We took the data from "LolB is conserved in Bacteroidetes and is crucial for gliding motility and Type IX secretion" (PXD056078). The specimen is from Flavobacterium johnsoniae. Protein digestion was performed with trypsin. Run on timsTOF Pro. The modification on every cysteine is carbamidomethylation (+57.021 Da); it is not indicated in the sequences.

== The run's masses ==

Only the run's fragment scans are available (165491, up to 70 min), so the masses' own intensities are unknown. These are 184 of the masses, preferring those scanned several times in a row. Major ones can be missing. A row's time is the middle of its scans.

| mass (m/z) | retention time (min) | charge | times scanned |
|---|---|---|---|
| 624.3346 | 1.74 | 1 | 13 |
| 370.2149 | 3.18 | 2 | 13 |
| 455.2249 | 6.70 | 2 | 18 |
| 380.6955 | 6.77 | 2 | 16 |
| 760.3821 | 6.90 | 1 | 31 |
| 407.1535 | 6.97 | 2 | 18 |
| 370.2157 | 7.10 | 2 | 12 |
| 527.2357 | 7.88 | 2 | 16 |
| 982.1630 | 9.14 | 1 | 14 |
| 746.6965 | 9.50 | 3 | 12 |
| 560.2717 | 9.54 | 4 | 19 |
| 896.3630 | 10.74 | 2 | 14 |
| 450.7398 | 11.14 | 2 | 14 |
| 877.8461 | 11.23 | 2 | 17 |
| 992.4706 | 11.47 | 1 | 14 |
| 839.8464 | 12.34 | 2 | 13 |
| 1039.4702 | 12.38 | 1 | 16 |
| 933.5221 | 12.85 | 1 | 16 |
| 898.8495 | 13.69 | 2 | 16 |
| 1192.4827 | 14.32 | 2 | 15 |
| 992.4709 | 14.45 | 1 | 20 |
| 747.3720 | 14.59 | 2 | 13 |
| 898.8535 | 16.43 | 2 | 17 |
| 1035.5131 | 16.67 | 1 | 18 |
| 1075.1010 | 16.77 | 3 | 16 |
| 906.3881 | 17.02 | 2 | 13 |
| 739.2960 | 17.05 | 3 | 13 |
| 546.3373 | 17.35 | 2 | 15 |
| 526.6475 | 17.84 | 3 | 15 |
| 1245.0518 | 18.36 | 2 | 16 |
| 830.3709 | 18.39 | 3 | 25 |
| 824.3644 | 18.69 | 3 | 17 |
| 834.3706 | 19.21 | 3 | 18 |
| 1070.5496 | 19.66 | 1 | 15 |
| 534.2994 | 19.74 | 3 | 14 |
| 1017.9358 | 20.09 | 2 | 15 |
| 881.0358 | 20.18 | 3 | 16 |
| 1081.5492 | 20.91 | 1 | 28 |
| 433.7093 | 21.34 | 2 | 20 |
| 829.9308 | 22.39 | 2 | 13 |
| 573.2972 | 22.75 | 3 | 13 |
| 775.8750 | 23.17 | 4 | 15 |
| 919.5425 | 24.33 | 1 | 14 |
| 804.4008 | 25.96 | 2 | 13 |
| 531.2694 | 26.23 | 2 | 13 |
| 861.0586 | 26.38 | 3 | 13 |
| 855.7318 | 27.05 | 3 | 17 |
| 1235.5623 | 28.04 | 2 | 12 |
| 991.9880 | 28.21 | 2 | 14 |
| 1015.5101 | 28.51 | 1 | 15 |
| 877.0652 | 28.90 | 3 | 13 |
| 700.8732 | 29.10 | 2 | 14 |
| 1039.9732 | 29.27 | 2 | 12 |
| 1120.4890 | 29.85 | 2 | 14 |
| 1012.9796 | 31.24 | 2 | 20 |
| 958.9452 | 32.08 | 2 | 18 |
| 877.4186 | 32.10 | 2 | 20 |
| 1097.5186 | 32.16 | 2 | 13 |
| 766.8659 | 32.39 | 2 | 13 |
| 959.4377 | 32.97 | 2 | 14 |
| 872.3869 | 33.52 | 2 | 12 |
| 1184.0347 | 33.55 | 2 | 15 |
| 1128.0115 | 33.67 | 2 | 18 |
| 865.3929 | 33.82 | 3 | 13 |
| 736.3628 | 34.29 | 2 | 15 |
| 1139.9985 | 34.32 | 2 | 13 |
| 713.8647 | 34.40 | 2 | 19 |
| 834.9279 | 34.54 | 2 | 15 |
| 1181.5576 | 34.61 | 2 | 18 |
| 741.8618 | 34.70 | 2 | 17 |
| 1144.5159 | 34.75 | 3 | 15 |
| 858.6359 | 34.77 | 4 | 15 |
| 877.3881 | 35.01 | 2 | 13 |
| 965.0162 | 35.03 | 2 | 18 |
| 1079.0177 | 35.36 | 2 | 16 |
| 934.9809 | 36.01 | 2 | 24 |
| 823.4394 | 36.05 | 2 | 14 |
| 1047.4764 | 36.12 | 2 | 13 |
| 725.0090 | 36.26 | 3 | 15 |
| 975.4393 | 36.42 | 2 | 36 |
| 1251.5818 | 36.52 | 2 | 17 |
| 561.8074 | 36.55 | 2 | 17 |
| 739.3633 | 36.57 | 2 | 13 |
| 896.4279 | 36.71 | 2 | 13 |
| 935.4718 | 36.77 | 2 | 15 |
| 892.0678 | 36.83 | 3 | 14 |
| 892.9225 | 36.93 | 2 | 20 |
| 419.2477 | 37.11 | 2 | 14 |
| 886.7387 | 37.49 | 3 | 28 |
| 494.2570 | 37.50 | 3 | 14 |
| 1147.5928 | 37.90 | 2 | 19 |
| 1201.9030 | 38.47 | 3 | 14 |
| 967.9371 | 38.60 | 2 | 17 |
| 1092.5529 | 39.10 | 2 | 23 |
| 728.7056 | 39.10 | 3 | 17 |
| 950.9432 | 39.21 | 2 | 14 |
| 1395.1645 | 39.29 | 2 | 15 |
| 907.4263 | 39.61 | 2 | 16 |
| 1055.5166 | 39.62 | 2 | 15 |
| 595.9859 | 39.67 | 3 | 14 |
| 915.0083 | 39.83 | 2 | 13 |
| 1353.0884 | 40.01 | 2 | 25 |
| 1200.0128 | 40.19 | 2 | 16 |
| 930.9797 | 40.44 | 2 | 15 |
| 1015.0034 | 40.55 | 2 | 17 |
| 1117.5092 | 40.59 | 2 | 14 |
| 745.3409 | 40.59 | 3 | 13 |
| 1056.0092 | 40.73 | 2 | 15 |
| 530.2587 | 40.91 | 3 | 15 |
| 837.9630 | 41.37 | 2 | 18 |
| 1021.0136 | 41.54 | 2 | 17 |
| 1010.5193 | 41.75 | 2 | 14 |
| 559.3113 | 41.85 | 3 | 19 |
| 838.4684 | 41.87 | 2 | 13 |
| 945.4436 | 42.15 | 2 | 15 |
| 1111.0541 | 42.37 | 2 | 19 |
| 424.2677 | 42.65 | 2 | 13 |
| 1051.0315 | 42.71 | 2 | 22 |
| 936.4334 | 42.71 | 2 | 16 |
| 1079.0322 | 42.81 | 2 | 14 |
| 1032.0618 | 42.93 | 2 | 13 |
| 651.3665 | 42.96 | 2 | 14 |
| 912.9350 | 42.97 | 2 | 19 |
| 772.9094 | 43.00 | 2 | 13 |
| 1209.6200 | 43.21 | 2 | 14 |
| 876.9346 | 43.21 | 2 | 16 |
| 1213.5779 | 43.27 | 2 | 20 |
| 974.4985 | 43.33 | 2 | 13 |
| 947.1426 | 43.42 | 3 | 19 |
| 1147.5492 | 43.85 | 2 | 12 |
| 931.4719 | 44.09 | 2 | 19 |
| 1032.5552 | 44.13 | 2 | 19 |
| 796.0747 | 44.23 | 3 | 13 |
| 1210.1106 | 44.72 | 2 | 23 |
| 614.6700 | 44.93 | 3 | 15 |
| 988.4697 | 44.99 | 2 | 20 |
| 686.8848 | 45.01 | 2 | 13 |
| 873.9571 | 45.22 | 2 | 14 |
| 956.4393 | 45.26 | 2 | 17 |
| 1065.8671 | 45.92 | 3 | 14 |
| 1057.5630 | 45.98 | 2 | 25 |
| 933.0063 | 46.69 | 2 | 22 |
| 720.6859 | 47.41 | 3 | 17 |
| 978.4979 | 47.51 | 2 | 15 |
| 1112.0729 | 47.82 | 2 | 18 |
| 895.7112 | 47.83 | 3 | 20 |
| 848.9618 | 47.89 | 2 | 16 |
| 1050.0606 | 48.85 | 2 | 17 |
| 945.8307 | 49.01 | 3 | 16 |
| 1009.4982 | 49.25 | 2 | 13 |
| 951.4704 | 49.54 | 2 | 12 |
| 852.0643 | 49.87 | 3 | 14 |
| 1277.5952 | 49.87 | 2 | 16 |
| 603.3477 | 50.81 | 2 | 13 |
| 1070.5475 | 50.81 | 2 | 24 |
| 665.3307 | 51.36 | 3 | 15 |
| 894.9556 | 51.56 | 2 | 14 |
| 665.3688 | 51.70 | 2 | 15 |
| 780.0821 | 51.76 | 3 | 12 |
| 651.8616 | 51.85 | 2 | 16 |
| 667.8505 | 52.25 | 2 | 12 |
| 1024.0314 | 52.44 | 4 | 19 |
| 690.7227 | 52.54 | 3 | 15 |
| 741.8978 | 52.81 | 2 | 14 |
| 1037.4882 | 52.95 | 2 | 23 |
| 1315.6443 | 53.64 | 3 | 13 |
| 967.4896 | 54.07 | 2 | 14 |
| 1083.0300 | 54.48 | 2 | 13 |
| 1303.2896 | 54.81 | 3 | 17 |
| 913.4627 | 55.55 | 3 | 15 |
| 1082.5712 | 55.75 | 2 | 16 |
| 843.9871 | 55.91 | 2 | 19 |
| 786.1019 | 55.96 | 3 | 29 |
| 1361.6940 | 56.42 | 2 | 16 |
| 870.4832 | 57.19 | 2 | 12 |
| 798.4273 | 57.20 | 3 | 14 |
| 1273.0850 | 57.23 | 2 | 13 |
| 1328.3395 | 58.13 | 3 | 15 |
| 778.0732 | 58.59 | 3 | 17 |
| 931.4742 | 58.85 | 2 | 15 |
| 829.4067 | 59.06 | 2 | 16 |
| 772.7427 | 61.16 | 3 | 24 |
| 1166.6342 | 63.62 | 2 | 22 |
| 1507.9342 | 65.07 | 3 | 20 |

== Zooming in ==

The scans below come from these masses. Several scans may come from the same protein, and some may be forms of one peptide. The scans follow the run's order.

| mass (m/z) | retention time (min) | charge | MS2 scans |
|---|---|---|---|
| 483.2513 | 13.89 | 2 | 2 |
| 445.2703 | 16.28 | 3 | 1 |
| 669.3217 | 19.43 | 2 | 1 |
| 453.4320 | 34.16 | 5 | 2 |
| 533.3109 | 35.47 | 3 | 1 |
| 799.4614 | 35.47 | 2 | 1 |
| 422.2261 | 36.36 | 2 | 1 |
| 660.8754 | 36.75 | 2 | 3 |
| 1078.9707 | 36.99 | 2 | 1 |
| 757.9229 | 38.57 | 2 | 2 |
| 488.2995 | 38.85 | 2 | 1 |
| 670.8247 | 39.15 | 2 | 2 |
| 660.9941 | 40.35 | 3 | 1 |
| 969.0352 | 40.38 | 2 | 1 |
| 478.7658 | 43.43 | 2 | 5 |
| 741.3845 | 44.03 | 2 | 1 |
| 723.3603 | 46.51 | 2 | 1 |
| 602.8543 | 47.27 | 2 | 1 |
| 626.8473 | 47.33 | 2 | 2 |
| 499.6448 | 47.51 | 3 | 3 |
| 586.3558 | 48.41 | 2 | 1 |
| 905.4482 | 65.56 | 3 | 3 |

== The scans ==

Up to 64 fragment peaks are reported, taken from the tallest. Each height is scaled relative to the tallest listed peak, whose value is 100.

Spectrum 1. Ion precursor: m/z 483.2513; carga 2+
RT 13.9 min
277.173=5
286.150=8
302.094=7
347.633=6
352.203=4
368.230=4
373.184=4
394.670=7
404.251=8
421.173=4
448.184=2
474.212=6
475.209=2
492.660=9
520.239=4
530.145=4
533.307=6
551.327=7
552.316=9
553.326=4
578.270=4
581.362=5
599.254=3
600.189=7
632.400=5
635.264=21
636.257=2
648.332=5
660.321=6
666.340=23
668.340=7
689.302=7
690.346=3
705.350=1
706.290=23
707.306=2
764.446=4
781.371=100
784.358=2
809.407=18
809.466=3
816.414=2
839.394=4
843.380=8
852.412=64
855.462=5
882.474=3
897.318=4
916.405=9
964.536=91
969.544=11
Suggested sequence: LADDFKEK, 0.99
Fragment annotation: 404.251 y3 | 551.327 y4 | 666.340 y5 | 781.371 y6 | 852.412 y7 | 690.346 b6 | 533.307 y4-H2O | 648.332 y5-H2O | 520.239 int(DFKE)

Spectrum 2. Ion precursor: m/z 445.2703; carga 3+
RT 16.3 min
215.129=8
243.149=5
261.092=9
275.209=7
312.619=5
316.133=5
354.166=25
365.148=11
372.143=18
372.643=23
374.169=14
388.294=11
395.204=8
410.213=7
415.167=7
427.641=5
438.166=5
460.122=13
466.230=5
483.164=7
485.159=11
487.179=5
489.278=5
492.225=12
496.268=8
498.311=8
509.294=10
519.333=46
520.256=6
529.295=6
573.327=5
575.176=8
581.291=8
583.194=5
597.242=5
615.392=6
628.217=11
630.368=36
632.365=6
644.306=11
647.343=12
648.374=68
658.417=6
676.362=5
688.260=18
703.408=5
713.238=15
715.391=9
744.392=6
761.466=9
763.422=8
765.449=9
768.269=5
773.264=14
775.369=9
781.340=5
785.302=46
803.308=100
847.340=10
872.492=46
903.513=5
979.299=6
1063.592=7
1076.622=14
Suggested sequence: no confident match

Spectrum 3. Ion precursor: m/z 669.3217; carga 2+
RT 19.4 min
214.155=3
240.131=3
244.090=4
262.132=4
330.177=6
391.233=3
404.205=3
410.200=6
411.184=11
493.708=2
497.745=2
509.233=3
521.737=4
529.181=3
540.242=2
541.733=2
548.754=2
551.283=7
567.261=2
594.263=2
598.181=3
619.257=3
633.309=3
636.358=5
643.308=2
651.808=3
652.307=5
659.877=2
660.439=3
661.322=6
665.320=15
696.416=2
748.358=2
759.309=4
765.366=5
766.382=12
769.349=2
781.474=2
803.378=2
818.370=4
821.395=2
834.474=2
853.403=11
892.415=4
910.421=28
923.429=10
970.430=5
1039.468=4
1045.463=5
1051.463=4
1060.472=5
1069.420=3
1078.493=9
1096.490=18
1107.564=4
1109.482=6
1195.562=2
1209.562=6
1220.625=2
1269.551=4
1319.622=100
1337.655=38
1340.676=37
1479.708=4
Suggested sequence: QLGEGSTNFEQK, 0.99
Fragment annotation: 551.283 y4 | 665.320 y5 | 766.382 y6 | 853.403 y7 | 910.421 y8 | 1039.468 y9 | 1096.490 y10 | 548.754 y10^2 | 1209.562 y11 | 748.358 y6-H2O | 892.415 y8-H2O | 1078.493 y10-H2O | 540.242 y10-NH3^2 | 410.200 b4-H2O | 411.184 b4-NH3 | 769.349 b8-H2O | 1045.463 b10-H2O | 214.155 a2

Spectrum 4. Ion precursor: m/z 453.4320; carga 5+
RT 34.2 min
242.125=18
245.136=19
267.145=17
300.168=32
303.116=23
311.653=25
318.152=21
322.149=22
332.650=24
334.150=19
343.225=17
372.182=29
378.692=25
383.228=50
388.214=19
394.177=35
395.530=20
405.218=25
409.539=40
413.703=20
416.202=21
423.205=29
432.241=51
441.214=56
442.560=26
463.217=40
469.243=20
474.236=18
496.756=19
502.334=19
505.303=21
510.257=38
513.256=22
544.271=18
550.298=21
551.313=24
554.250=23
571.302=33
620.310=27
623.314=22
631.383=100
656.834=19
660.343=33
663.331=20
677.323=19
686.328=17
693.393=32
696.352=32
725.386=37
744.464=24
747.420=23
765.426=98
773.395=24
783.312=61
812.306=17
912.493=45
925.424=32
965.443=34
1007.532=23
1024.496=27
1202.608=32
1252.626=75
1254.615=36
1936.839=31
Suggested sequence: no confident match

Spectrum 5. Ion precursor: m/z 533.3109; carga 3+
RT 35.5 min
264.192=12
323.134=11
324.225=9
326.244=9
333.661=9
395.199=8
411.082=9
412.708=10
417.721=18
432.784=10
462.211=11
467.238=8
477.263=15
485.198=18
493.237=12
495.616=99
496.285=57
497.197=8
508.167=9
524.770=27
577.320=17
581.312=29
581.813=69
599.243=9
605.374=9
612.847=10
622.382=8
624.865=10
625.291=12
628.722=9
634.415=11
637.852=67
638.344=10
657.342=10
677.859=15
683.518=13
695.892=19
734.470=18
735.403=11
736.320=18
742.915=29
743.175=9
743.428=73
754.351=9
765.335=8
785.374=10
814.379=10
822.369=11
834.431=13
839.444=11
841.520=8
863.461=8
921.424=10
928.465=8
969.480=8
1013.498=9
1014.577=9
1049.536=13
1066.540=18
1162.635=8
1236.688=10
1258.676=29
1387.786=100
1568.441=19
Suggested sequence: IPILLVDNDKGSVSK, 0.99
Fragment annotation: 477.263 y5 | 834.431 y8 | 417.721 y8^2 | 524.770 y10^2 | 581.312 y11^2 | 637.852 y12^2 | 1387.786 y13 | 742.915 y14^2 | 495.616 y14^3 | 324.225 b3 | 326.244 int(LLV)

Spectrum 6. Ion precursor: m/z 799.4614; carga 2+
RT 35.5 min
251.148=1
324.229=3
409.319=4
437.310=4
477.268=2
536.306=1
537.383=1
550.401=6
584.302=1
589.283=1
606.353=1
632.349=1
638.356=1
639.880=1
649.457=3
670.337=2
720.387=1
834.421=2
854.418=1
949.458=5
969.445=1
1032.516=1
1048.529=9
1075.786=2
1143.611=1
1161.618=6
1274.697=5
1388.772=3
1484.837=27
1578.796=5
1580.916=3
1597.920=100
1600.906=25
Same neutral mass as scan 5, in a different charge state and at about the same time. The peaks in common include scan 5's b3, y5 and y8.
Suggested sequence: IPILLVDNDKGSVSK, 0.99
Fragment annotation: 477.268 y5 | 720.387 y7 | 834.421 y8 | 949.458 y9 | 1048.529 y10 | 1161.618 y11 | 1274.697 y12 | 1484.837 y14 | 324.229 b3 | 437.310 b4 | 550.401 b5 | 649.457 b6 | 1143.611 y11-H2O | 409.319 a4 | 1597.920 parent

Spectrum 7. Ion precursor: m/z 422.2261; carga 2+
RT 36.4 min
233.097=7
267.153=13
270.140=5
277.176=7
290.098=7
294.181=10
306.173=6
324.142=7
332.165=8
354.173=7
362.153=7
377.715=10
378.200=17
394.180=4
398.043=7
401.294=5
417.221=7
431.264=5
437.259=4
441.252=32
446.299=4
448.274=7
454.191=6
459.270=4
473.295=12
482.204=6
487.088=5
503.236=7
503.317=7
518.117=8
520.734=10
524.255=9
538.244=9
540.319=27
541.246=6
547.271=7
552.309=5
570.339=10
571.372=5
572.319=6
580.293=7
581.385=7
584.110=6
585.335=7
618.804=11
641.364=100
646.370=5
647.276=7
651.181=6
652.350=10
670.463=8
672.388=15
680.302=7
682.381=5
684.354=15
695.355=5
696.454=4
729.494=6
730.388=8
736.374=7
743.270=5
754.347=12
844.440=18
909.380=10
Suggested sequence: AMTVFFK, 0.95
Fragment annotation: 294.181 y2 | 441.252 y3 | 540.319 y4 | 641.364 y5 | 378.200 y6-NH3^2 | 332.165 int(MTV)

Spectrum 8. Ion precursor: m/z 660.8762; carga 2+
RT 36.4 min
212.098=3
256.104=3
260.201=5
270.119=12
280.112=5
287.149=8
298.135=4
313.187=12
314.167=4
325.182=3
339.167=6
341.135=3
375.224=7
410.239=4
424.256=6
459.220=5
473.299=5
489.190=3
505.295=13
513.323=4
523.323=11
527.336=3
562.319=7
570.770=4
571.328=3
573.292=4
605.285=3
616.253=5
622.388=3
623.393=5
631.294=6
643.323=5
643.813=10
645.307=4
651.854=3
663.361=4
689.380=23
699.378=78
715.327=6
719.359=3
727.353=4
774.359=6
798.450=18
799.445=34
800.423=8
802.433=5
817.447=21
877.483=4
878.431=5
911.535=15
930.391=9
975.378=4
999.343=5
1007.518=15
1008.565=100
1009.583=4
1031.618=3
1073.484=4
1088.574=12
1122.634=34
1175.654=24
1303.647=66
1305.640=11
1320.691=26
Suggested sequence: VVNPLVGEQLPR, 0.90
Fragment annotation: 513.323 y4 | 699.378 y6 | 798.450 y7 | 911.535 y8 | 1008.565 y9 | 1122.634 y10 | 313.187 b3 | 410.239 b4 | 523.323 b5 | 622.388 b6 | 424.256 int(VNPL)

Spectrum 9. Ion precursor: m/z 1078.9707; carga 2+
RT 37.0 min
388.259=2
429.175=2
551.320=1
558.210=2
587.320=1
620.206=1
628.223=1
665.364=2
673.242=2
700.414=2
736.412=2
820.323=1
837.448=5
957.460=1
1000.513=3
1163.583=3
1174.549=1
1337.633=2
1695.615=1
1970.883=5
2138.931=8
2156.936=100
Suggested sequence: DAGGQEDFSSYYTANYGIAK, 0.99
Fragment annotation: 388.259 y4 | 551.320 y5 | 665.364 y6 | 736.412 y7 | 837.448 y8 | 1000.513 y9 | 1163.583 y10 | 1337.633 y12 | 1970.883 y18 | 429.175 b5 | 558.210 b6 | 673.242 b7 | 820.323 b8 | 2156.936 parent

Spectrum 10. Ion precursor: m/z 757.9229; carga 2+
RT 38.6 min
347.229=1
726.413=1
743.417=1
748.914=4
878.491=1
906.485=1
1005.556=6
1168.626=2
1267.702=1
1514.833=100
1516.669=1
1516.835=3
Suggested sequence: RAPFALSYVYVTK, 0.90
Fragment annotation: 347.229 y3 | 743.417 b7 | 906.485 b8 | 1005.556 b9 | 1168.626 b10 | 1267.702 b11 | 878.491 a8 | 748.914 parent-H2O^2 | 1514.833 parent

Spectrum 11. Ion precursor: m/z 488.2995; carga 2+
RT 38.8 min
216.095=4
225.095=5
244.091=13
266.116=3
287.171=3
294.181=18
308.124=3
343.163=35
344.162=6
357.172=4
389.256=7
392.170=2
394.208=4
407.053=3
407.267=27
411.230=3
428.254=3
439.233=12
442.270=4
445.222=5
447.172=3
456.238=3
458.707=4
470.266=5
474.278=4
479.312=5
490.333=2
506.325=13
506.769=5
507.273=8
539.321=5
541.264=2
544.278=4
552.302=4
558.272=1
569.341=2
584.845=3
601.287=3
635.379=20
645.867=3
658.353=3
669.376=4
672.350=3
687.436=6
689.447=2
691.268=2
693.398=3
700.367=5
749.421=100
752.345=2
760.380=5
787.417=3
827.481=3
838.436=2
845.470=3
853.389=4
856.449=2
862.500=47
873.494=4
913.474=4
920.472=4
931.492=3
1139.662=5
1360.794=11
Suggested sequence: LLNEVIFK, 0.99
Fragment annotation: 294.181 y2 | 407.267 y3 | 506.325 y4 | 635.379 y5 | 749.421 y6 | 862.500 y7 | 470.266 b4 | 389.256 y3-H2O | 845.470 y7-NH3 | 552.302 b5-NH3 | 442.270 a4 | 244.091 int(NE) | 343.163 int(NEV)

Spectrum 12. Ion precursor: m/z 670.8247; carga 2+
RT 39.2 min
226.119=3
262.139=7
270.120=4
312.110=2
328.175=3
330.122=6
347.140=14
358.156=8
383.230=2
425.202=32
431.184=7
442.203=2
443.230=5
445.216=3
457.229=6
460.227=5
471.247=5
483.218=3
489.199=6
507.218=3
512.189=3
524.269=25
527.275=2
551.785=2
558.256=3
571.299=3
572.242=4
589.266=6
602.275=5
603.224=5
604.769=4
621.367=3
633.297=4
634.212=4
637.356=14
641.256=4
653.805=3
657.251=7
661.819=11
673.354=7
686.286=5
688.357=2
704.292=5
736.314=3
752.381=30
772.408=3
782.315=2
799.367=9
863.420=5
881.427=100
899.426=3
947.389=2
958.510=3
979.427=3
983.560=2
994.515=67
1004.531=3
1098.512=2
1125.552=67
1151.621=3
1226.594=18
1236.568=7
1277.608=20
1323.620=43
Suggested sequence: NTMIEDIVYDK, 0.99
Fragment annotation: 262.139 y2 | 425.202 y3 | 524.269 y4 | 637.356 y5 | 752.381 y6 | 881.427 y7 | 994.515 y8 | 1125.552 y9 | 1226.594 y10 | 347.140 b3 | 460.227 b4 | 589.266 b5 | 704.292 b6 | 863.420 y7-H2O | 572.242 b5-NH3 | 686.286 b6-H2O | 799.367 b7-H2O | 899.426 b8-NH3 | 661.819 parent-H2O^2 | 457.229 int(EDIV) | 471.247 int(IEDI) | 489.199 int(MIED)

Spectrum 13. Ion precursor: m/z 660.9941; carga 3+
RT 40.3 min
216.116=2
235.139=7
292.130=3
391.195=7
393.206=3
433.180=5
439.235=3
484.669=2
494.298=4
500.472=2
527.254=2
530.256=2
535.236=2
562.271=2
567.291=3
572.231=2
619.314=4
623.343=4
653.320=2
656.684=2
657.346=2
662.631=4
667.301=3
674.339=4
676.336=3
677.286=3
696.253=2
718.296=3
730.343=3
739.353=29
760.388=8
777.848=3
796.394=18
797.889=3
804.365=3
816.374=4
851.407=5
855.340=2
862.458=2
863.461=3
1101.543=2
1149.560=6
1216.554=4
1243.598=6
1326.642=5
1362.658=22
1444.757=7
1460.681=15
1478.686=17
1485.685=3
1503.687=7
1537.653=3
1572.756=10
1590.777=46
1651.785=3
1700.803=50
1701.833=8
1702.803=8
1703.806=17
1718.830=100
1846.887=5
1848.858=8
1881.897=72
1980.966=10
Suggested sequence: VYQLDGFNHFHEFLSK, 0.99
Fragment annotation: 494.298 y4 | 623.343 y5 | 760.388 y6 | 653.320 y10^2 | 1362.658 y11 | 739.353 y12^2 | 1590.777 y13 | 1718.830 y14 | 1881.897 y15 | 391.195 b3 | 619.314 b5 | 676.336 b6 | 1460.681 y12-NH3 | 730.343 y12-H2O^2 | 1572.756 y13-H2O | 1700.803 y14-H2O | 1701.833 y14-NH3 | 851.407 y14-NH3^2 | 1980.966 parent | 292.130 int(YQ)

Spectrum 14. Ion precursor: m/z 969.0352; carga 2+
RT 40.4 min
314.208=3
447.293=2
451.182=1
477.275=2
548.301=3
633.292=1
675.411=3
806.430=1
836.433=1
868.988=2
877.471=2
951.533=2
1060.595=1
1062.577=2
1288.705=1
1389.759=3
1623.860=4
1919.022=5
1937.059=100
Suggested sequence: SLIYATDINATVLDTAKK, 0.90
Fragment annotation: 447.293 y4 | 675.411 y6 | 1060.595 y10 | 1288.705 y12 | 1389.759 y13 | 1623.860 y15 | 868.988 y16^2 | 314.208 b3 | 477.275 b4 | 548.301 b5 | 877.471 b8 | 1937.059 parent

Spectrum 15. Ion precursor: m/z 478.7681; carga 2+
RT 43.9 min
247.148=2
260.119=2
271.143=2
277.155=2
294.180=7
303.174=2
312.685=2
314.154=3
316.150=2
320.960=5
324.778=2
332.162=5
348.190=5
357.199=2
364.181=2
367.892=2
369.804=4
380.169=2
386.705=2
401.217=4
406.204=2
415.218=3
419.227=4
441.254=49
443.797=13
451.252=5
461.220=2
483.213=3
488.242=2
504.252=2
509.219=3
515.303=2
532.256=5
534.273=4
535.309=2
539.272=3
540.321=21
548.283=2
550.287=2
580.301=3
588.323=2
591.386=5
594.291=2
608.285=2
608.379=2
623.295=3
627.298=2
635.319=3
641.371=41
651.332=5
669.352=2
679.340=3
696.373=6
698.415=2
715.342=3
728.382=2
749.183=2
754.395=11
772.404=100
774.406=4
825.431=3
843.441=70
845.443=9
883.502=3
Relative to scan 7, the neutral mass is about 113.08 Da heavier. Shared peaks include that scan's y2, y3, y4 and y5.
Suggested sequence: IAMTVFFK, 0.99
Fragment annotation: 294.180 y2 | 441.254 y3 | 540.321 y4 | 641.371 y5 | 772.404 y6 | 386.705 y6^2 | 843.441 y7 | 277.155 y2-NH3 | 754.395 y6-H2O | 825.431 y7-H2O | 314.154 int(MTV-H2O) | 332.162 int(MTV) | 348.190 int(TVF)

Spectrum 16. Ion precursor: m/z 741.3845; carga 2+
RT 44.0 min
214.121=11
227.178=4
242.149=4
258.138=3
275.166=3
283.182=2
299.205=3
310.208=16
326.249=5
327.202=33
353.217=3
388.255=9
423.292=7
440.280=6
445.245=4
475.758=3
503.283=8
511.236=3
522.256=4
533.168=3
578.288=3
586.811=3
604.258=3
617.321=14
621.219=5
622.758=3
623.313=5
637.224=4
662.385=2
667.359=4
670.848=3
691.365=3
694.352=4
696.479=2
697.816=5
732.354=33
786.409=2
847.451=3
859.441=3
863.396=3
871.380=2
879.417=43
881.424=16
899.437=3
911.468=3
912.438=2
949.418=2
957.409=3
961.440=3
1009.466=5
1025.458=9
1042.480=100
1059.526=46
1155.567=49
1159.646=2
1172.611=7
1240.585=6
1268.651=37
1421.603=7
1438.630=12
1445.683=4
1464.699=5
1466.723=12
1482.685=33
Suggested sequence: NVLIYFDNDLQK, 0.99
Fragment annotation: 275.166 y2 | 388.255 y3 | 503.283 y4 | 617.321 y5 | 732.354 y6 | 879.417 y7 | 1042.480 y8 | 1155.567 y9 | 578.288 y9^2 | 1268.651 y10 | 214.121 b2 | 327.202 b3 | 440.280 b4 | 1025.458 y8-NH3 | 299.205 a3 | 242.149 int(LQ)

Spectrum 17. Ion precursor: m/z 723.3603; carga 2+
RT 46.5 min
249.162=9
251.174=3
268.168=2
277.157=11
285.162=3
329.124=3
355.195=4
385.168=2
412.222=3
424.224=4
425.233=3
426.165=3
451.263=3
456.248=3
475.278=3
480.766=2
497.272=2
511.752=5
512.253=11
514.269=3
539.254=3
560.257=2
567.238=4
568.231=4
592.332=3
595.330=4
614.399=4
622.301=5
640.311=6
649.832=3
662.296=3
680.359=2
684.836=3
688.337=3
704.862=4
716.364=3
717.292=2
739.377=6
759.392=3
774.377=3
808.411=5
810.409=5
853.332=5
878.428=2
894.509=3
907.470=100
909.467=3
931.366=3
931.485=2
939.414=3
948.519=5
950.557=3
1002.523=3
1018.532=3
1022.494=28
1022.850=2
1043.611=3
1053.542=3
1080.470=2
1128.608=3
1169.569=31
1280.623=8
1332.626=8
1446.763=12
Suggested sequence: LYFDPAVQMSFK, 0.99
Fragment annotation: 512.253 y4 | 640.311 y5 | 739.377 y6 | 810.409 y7 | 907.470 y8 | 1022.494 y9 | 511.752 y9^2 | 1169.569 y10 | 1332.626 y11 | 277.157 b2 | 424.224 b3 | 539.254 b4 | 622.301 y5-H2O | 249.162 a2 | 426.165 int(YFD)

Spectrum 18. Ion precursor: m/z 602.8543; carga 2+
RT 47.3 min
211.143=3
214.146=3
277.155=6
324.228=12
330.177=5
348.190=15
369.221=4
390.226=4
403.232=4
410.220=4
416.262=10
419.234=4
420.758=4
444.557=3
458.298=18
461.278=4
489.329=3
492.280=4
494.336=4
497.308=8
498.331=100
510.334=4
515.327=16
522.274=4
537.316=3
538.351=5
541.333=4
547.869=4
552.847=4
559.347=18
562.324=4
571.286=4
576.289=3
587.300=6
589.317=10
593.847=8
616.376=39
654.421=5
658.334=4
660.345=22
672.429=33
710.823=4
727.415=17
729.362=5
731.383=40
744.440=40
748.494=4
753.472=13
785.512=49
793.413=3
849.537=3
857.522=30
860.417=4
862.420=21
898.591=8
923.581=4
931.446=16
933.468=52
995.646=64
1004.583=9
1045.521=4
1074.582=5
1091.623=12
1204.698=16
Suggested sequence: ISFLQTVLQR, 0.99
Fragment annotation: 416.262 y3 | 515.327 y4 | 616.376 y5 | 744.440 y6 | 857.522 y7 | 1004.583 y8 | 1091.623 y9 | 348.190 b3 | 461.278 b4 | 727.415 y6-NH3 | 420.758 y7-NH3^2 | 1074.582 y9-NH3 | 537.316 y9-H2O^2 | 330.177 b3-H2O | 593.847 parent-H2O^2 | 1204.698 parent

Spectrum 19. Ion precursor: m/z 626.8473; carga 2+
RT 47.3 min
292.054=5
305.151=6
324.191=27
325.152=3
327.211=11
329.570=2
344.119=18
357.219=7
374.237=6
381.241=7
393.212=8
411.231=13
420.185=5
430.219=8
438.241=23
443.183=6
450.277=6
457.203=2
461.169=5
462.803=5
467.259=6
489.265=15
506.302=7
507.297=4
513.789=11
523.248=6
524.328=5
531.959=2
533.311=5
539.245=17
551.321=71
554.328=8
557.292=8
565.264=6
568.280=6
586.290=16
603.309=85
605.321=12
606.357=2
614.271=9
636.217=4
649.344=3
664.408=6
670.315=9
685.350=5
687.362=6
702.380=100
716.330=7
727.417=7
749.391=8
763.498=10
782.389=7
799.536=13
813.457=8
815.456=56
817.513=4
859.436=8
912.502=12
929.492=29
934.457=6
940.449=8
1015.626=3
Suggested sequence: [-17.0265]-QLVNLVNDNIK, 0.99
Fragment annotation: 374.237 y3 | 489.265 y4 | 603.309 y5 | 702.380 y6 | 815.456 y7 | 929.492 y8 | 324.191 b3 | 438.241 b4 | 551.321 b5 | 357.219 y3-NH3 | 586.290 y5-NH3 | 685.350 y6-NH3 | 533.311 b5-H2O | 344.119 int(NDN) | 457.203 int(NDNI)

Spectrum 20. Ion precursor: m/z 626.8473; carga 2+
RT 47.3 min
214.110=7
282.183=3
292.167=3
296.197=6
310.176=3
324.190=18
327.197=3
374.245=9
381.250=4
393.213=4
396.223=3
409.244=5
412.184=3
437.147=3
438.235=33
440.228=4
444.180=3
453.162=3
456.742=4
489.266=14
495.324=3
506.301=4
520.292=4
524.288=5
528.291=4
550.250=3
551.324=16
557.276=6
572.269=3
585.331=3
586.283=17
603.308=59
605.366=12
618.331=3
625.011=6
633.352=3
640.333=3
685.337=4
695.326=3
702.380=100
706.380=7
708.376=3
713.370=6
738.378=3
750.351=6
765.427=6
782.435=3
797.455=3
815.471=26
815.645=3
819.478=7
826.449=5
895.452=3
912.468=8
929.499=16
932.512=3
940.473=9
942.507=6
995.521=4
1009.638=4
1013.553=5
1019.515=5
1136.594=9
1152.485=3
The same precursor as scan 19 and at about the same time. The peaks in common include that scan's b4, b5, y3, y4, y5, y6, y7 and y8.
Suggested sequence: [-17.0265]-QLVNLVNDNIK, 0.99
Fragment annotation: 374.245 y3 | 489.266 y4 | 603.308 y5 | 702.380 y6 | 815.471 y7 | 929.499 y8 | 324.190 b3 | 438.235 b4 | 551.324 b5 | 586.283 y5-NH3 | 797.455 y7-H2O | 912.468 y8-NH3 | 456.742 y8-NH3^2 | 633.352 b6-NH3 | 296.197 a3 | 618.331 parent-NH3^2

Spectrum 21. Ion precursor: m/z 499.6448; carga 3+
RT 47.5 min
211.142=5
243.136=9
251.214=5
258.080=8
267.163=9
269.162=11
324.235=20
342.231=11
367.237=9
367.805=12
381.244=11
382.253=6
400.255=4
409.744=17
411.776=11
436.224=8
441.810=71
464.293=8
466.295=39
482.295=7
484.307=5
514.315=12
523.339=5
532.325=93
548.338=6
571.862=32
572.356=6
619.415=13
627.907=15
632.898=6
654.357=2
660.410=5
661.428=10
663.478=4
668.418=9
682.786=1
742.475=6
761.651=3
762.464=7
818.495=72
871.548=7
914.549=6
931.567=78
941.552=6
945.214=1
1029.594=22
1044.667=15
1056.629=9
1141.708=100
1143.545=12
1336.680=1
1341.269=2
Suggested sequence: EILPLLGTKPFIR, 0.99
Fragment annotation: 532.325 y4 | 660.410 y5 | 381.244 y6^2 | 818.495 y7 | 409.744 y7^2 | 931.567 y8 | 466.295 y8^2 | 1044.667 y9 | 1141.708 y10 | 627.907 y11^2 | 243.136 b2 | 914.549 y8-NH3 | 514.315 y9-NH3^2 | 548.338 b5-H2O | 661.428 b6-H2O

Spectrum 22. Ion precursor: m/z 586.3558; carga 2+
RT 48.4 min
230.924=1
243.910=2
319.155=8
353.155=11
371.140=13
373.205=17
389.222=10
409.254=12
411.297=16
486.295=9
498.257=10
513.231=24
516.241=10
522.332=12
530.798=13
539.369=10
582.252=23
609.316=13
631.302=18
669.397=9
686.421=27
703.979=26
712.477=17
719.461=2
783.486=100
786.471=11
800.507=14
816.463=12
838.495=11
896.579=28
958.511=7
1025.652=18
Suggested sequence: FQLAIIIPEK, 0.90
Fragment annotation: 373.205 y3 | 486.295 y4 | 783.486 y7 | 896.579 y8 | 389.222 b3 | 686.421 b6 | 669.397 b6-NH3 | 411.297 int(LAII)

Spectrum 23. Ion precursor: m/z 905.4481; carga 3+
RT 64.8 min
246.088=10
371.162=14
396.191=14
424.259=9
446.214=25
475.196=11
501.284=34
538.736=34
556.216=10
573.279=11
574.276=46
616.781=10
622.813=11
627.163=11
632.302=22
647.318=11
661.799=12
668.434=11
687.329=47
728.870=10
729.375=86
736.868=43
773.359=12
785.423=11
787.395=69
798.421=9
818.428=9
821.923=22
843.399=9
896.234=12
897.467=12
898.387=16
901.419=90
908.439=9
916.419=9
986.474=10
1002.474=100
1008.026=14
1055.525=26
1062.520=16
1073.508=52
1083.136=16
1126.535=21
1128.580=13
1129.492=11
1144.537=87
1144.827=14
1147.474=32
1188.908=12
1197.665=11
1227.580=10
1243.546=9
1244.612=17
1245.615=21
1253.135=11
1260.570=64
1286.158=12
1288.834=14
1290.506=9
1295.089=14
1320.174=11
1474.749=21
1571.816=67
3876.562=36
Suggested sequence: unknown
Seems to contain ions of: NMVTGAAQMDGAILVVAATDGPMPQTR (3+, m/z 905.77): 729.375 y6 | 773.359 b8 | 901.419 y8 | 1002.474 y9 | 1073.508 y10 | 1144.537 y11 | 1260.570 b13

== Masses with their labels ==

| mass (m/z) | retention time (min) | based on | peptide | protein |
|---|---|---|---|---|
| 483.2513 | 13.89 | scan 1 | LADDFKEK | ftsX |
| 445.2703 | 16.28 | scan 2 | unknown | - |
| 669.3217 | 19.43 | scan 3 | QLGEGSTNFEQK | ABC-2 type transport system permease protein (A0A1M5HH00) |
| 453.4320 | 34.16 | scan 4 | unknown | - |
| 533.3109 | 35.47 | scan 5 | IPILLVDNDKGSVSK | ABC-2 type transport system permease protein (A0A1M5HH00) |
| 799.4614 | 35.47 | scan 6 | IPILLVDNDKGSVSK | ABC-2 type transport system permease protein (A0A1M5HH00) |
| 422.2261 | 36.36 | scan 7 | AMTVFFK | ftsX |
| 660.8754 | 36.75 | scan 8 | VVNPLVGEQLPR | Hydrogenase expression/formation protein HypE (A5FD00) |
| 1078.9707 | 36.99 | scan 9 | DAGGQEDFSSYYTANYGIAK | CheR glutamate methyltransferase-like protein (A5FEK2) |
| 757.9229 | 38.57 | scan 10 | RAPFALSYVYVTK | ftsX |
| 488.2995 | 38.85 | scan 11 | LLNEVIFK | Hydrogenase expression/formation protein HypE (A5FD00) |
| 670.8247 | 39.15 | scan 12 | NTMIEDIVYDK | ftsX |
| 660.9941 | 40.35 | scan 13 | VYQLDGFNHFHEFLSK | CheR glutamate methyltransferase-like protein (A5FEK2) |
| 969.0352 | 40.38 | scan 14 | SLIYATDINATVLDTAKK | CheR glutamate methyltransferase-like protein (A5FEK2) |
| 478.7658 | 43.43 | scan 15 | IAMTVFFK | ftsX |
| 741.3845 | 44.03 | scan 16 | NVLIYFDNDLQK | CheR glutamate methyltransferase-like protein (A5FEK2) |
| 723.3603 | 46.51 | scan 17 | LYFDPAVQMSFK | ABC-2 type transport system permease protein (A0A1M5HH00) |
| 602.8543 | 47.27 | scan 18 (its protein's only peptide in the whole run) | ISFLQTVLQR | Anti-sigma factor (A0A1M6TEW0) (rests on one peptide) |
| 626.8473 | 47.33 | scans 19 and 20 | [-17.0265]-QLVNLVNDNIK | ftsX |
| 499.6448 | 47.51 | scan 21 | EILPLLGTKPFIR | CheR glutamate methyltransferase-like protein (A5FEK2) |
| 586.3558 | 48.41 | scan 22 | FQLAIIIPEK | ABC-2 type transport system permease protein (A0A1M5HH00) |
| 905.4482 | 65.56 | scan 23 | unknown | - |

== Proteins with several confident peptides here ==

- Scans 1, 7, 10, 12, 15, 19 and 20: 6 peptides of Cell division protein FtsX (ftsX, A5FMG4). These scans cover residues 44-59, 76-88 and 140-161 of its 291 residues.
- Scans 3, 5, 6, 17 and 22: 4 peptides of ABC-2 type transport system permease protein (SAMN05444388_101853, A0A1M5HH00). These scans cover residues 53-67, 104-113, 155-166 and 192-203 of its 427 residues.
- Scans 8 and 11: 2 peptides of Hydrogenase expression/formation protein HypE (Fjoh_3902, A5FD00). These scans cover residues 22-29 and 323-334 of its 336 residues.
- Scans 9, 13, 14, 16 and 21: 5 peptides of CheR glutamate methyltransferase-like protein (Fjoh_3352, A5FEK2). These scans cover residues 37-52, 87-99, 127-144, 161-180 and 212-223 of its 269 residues.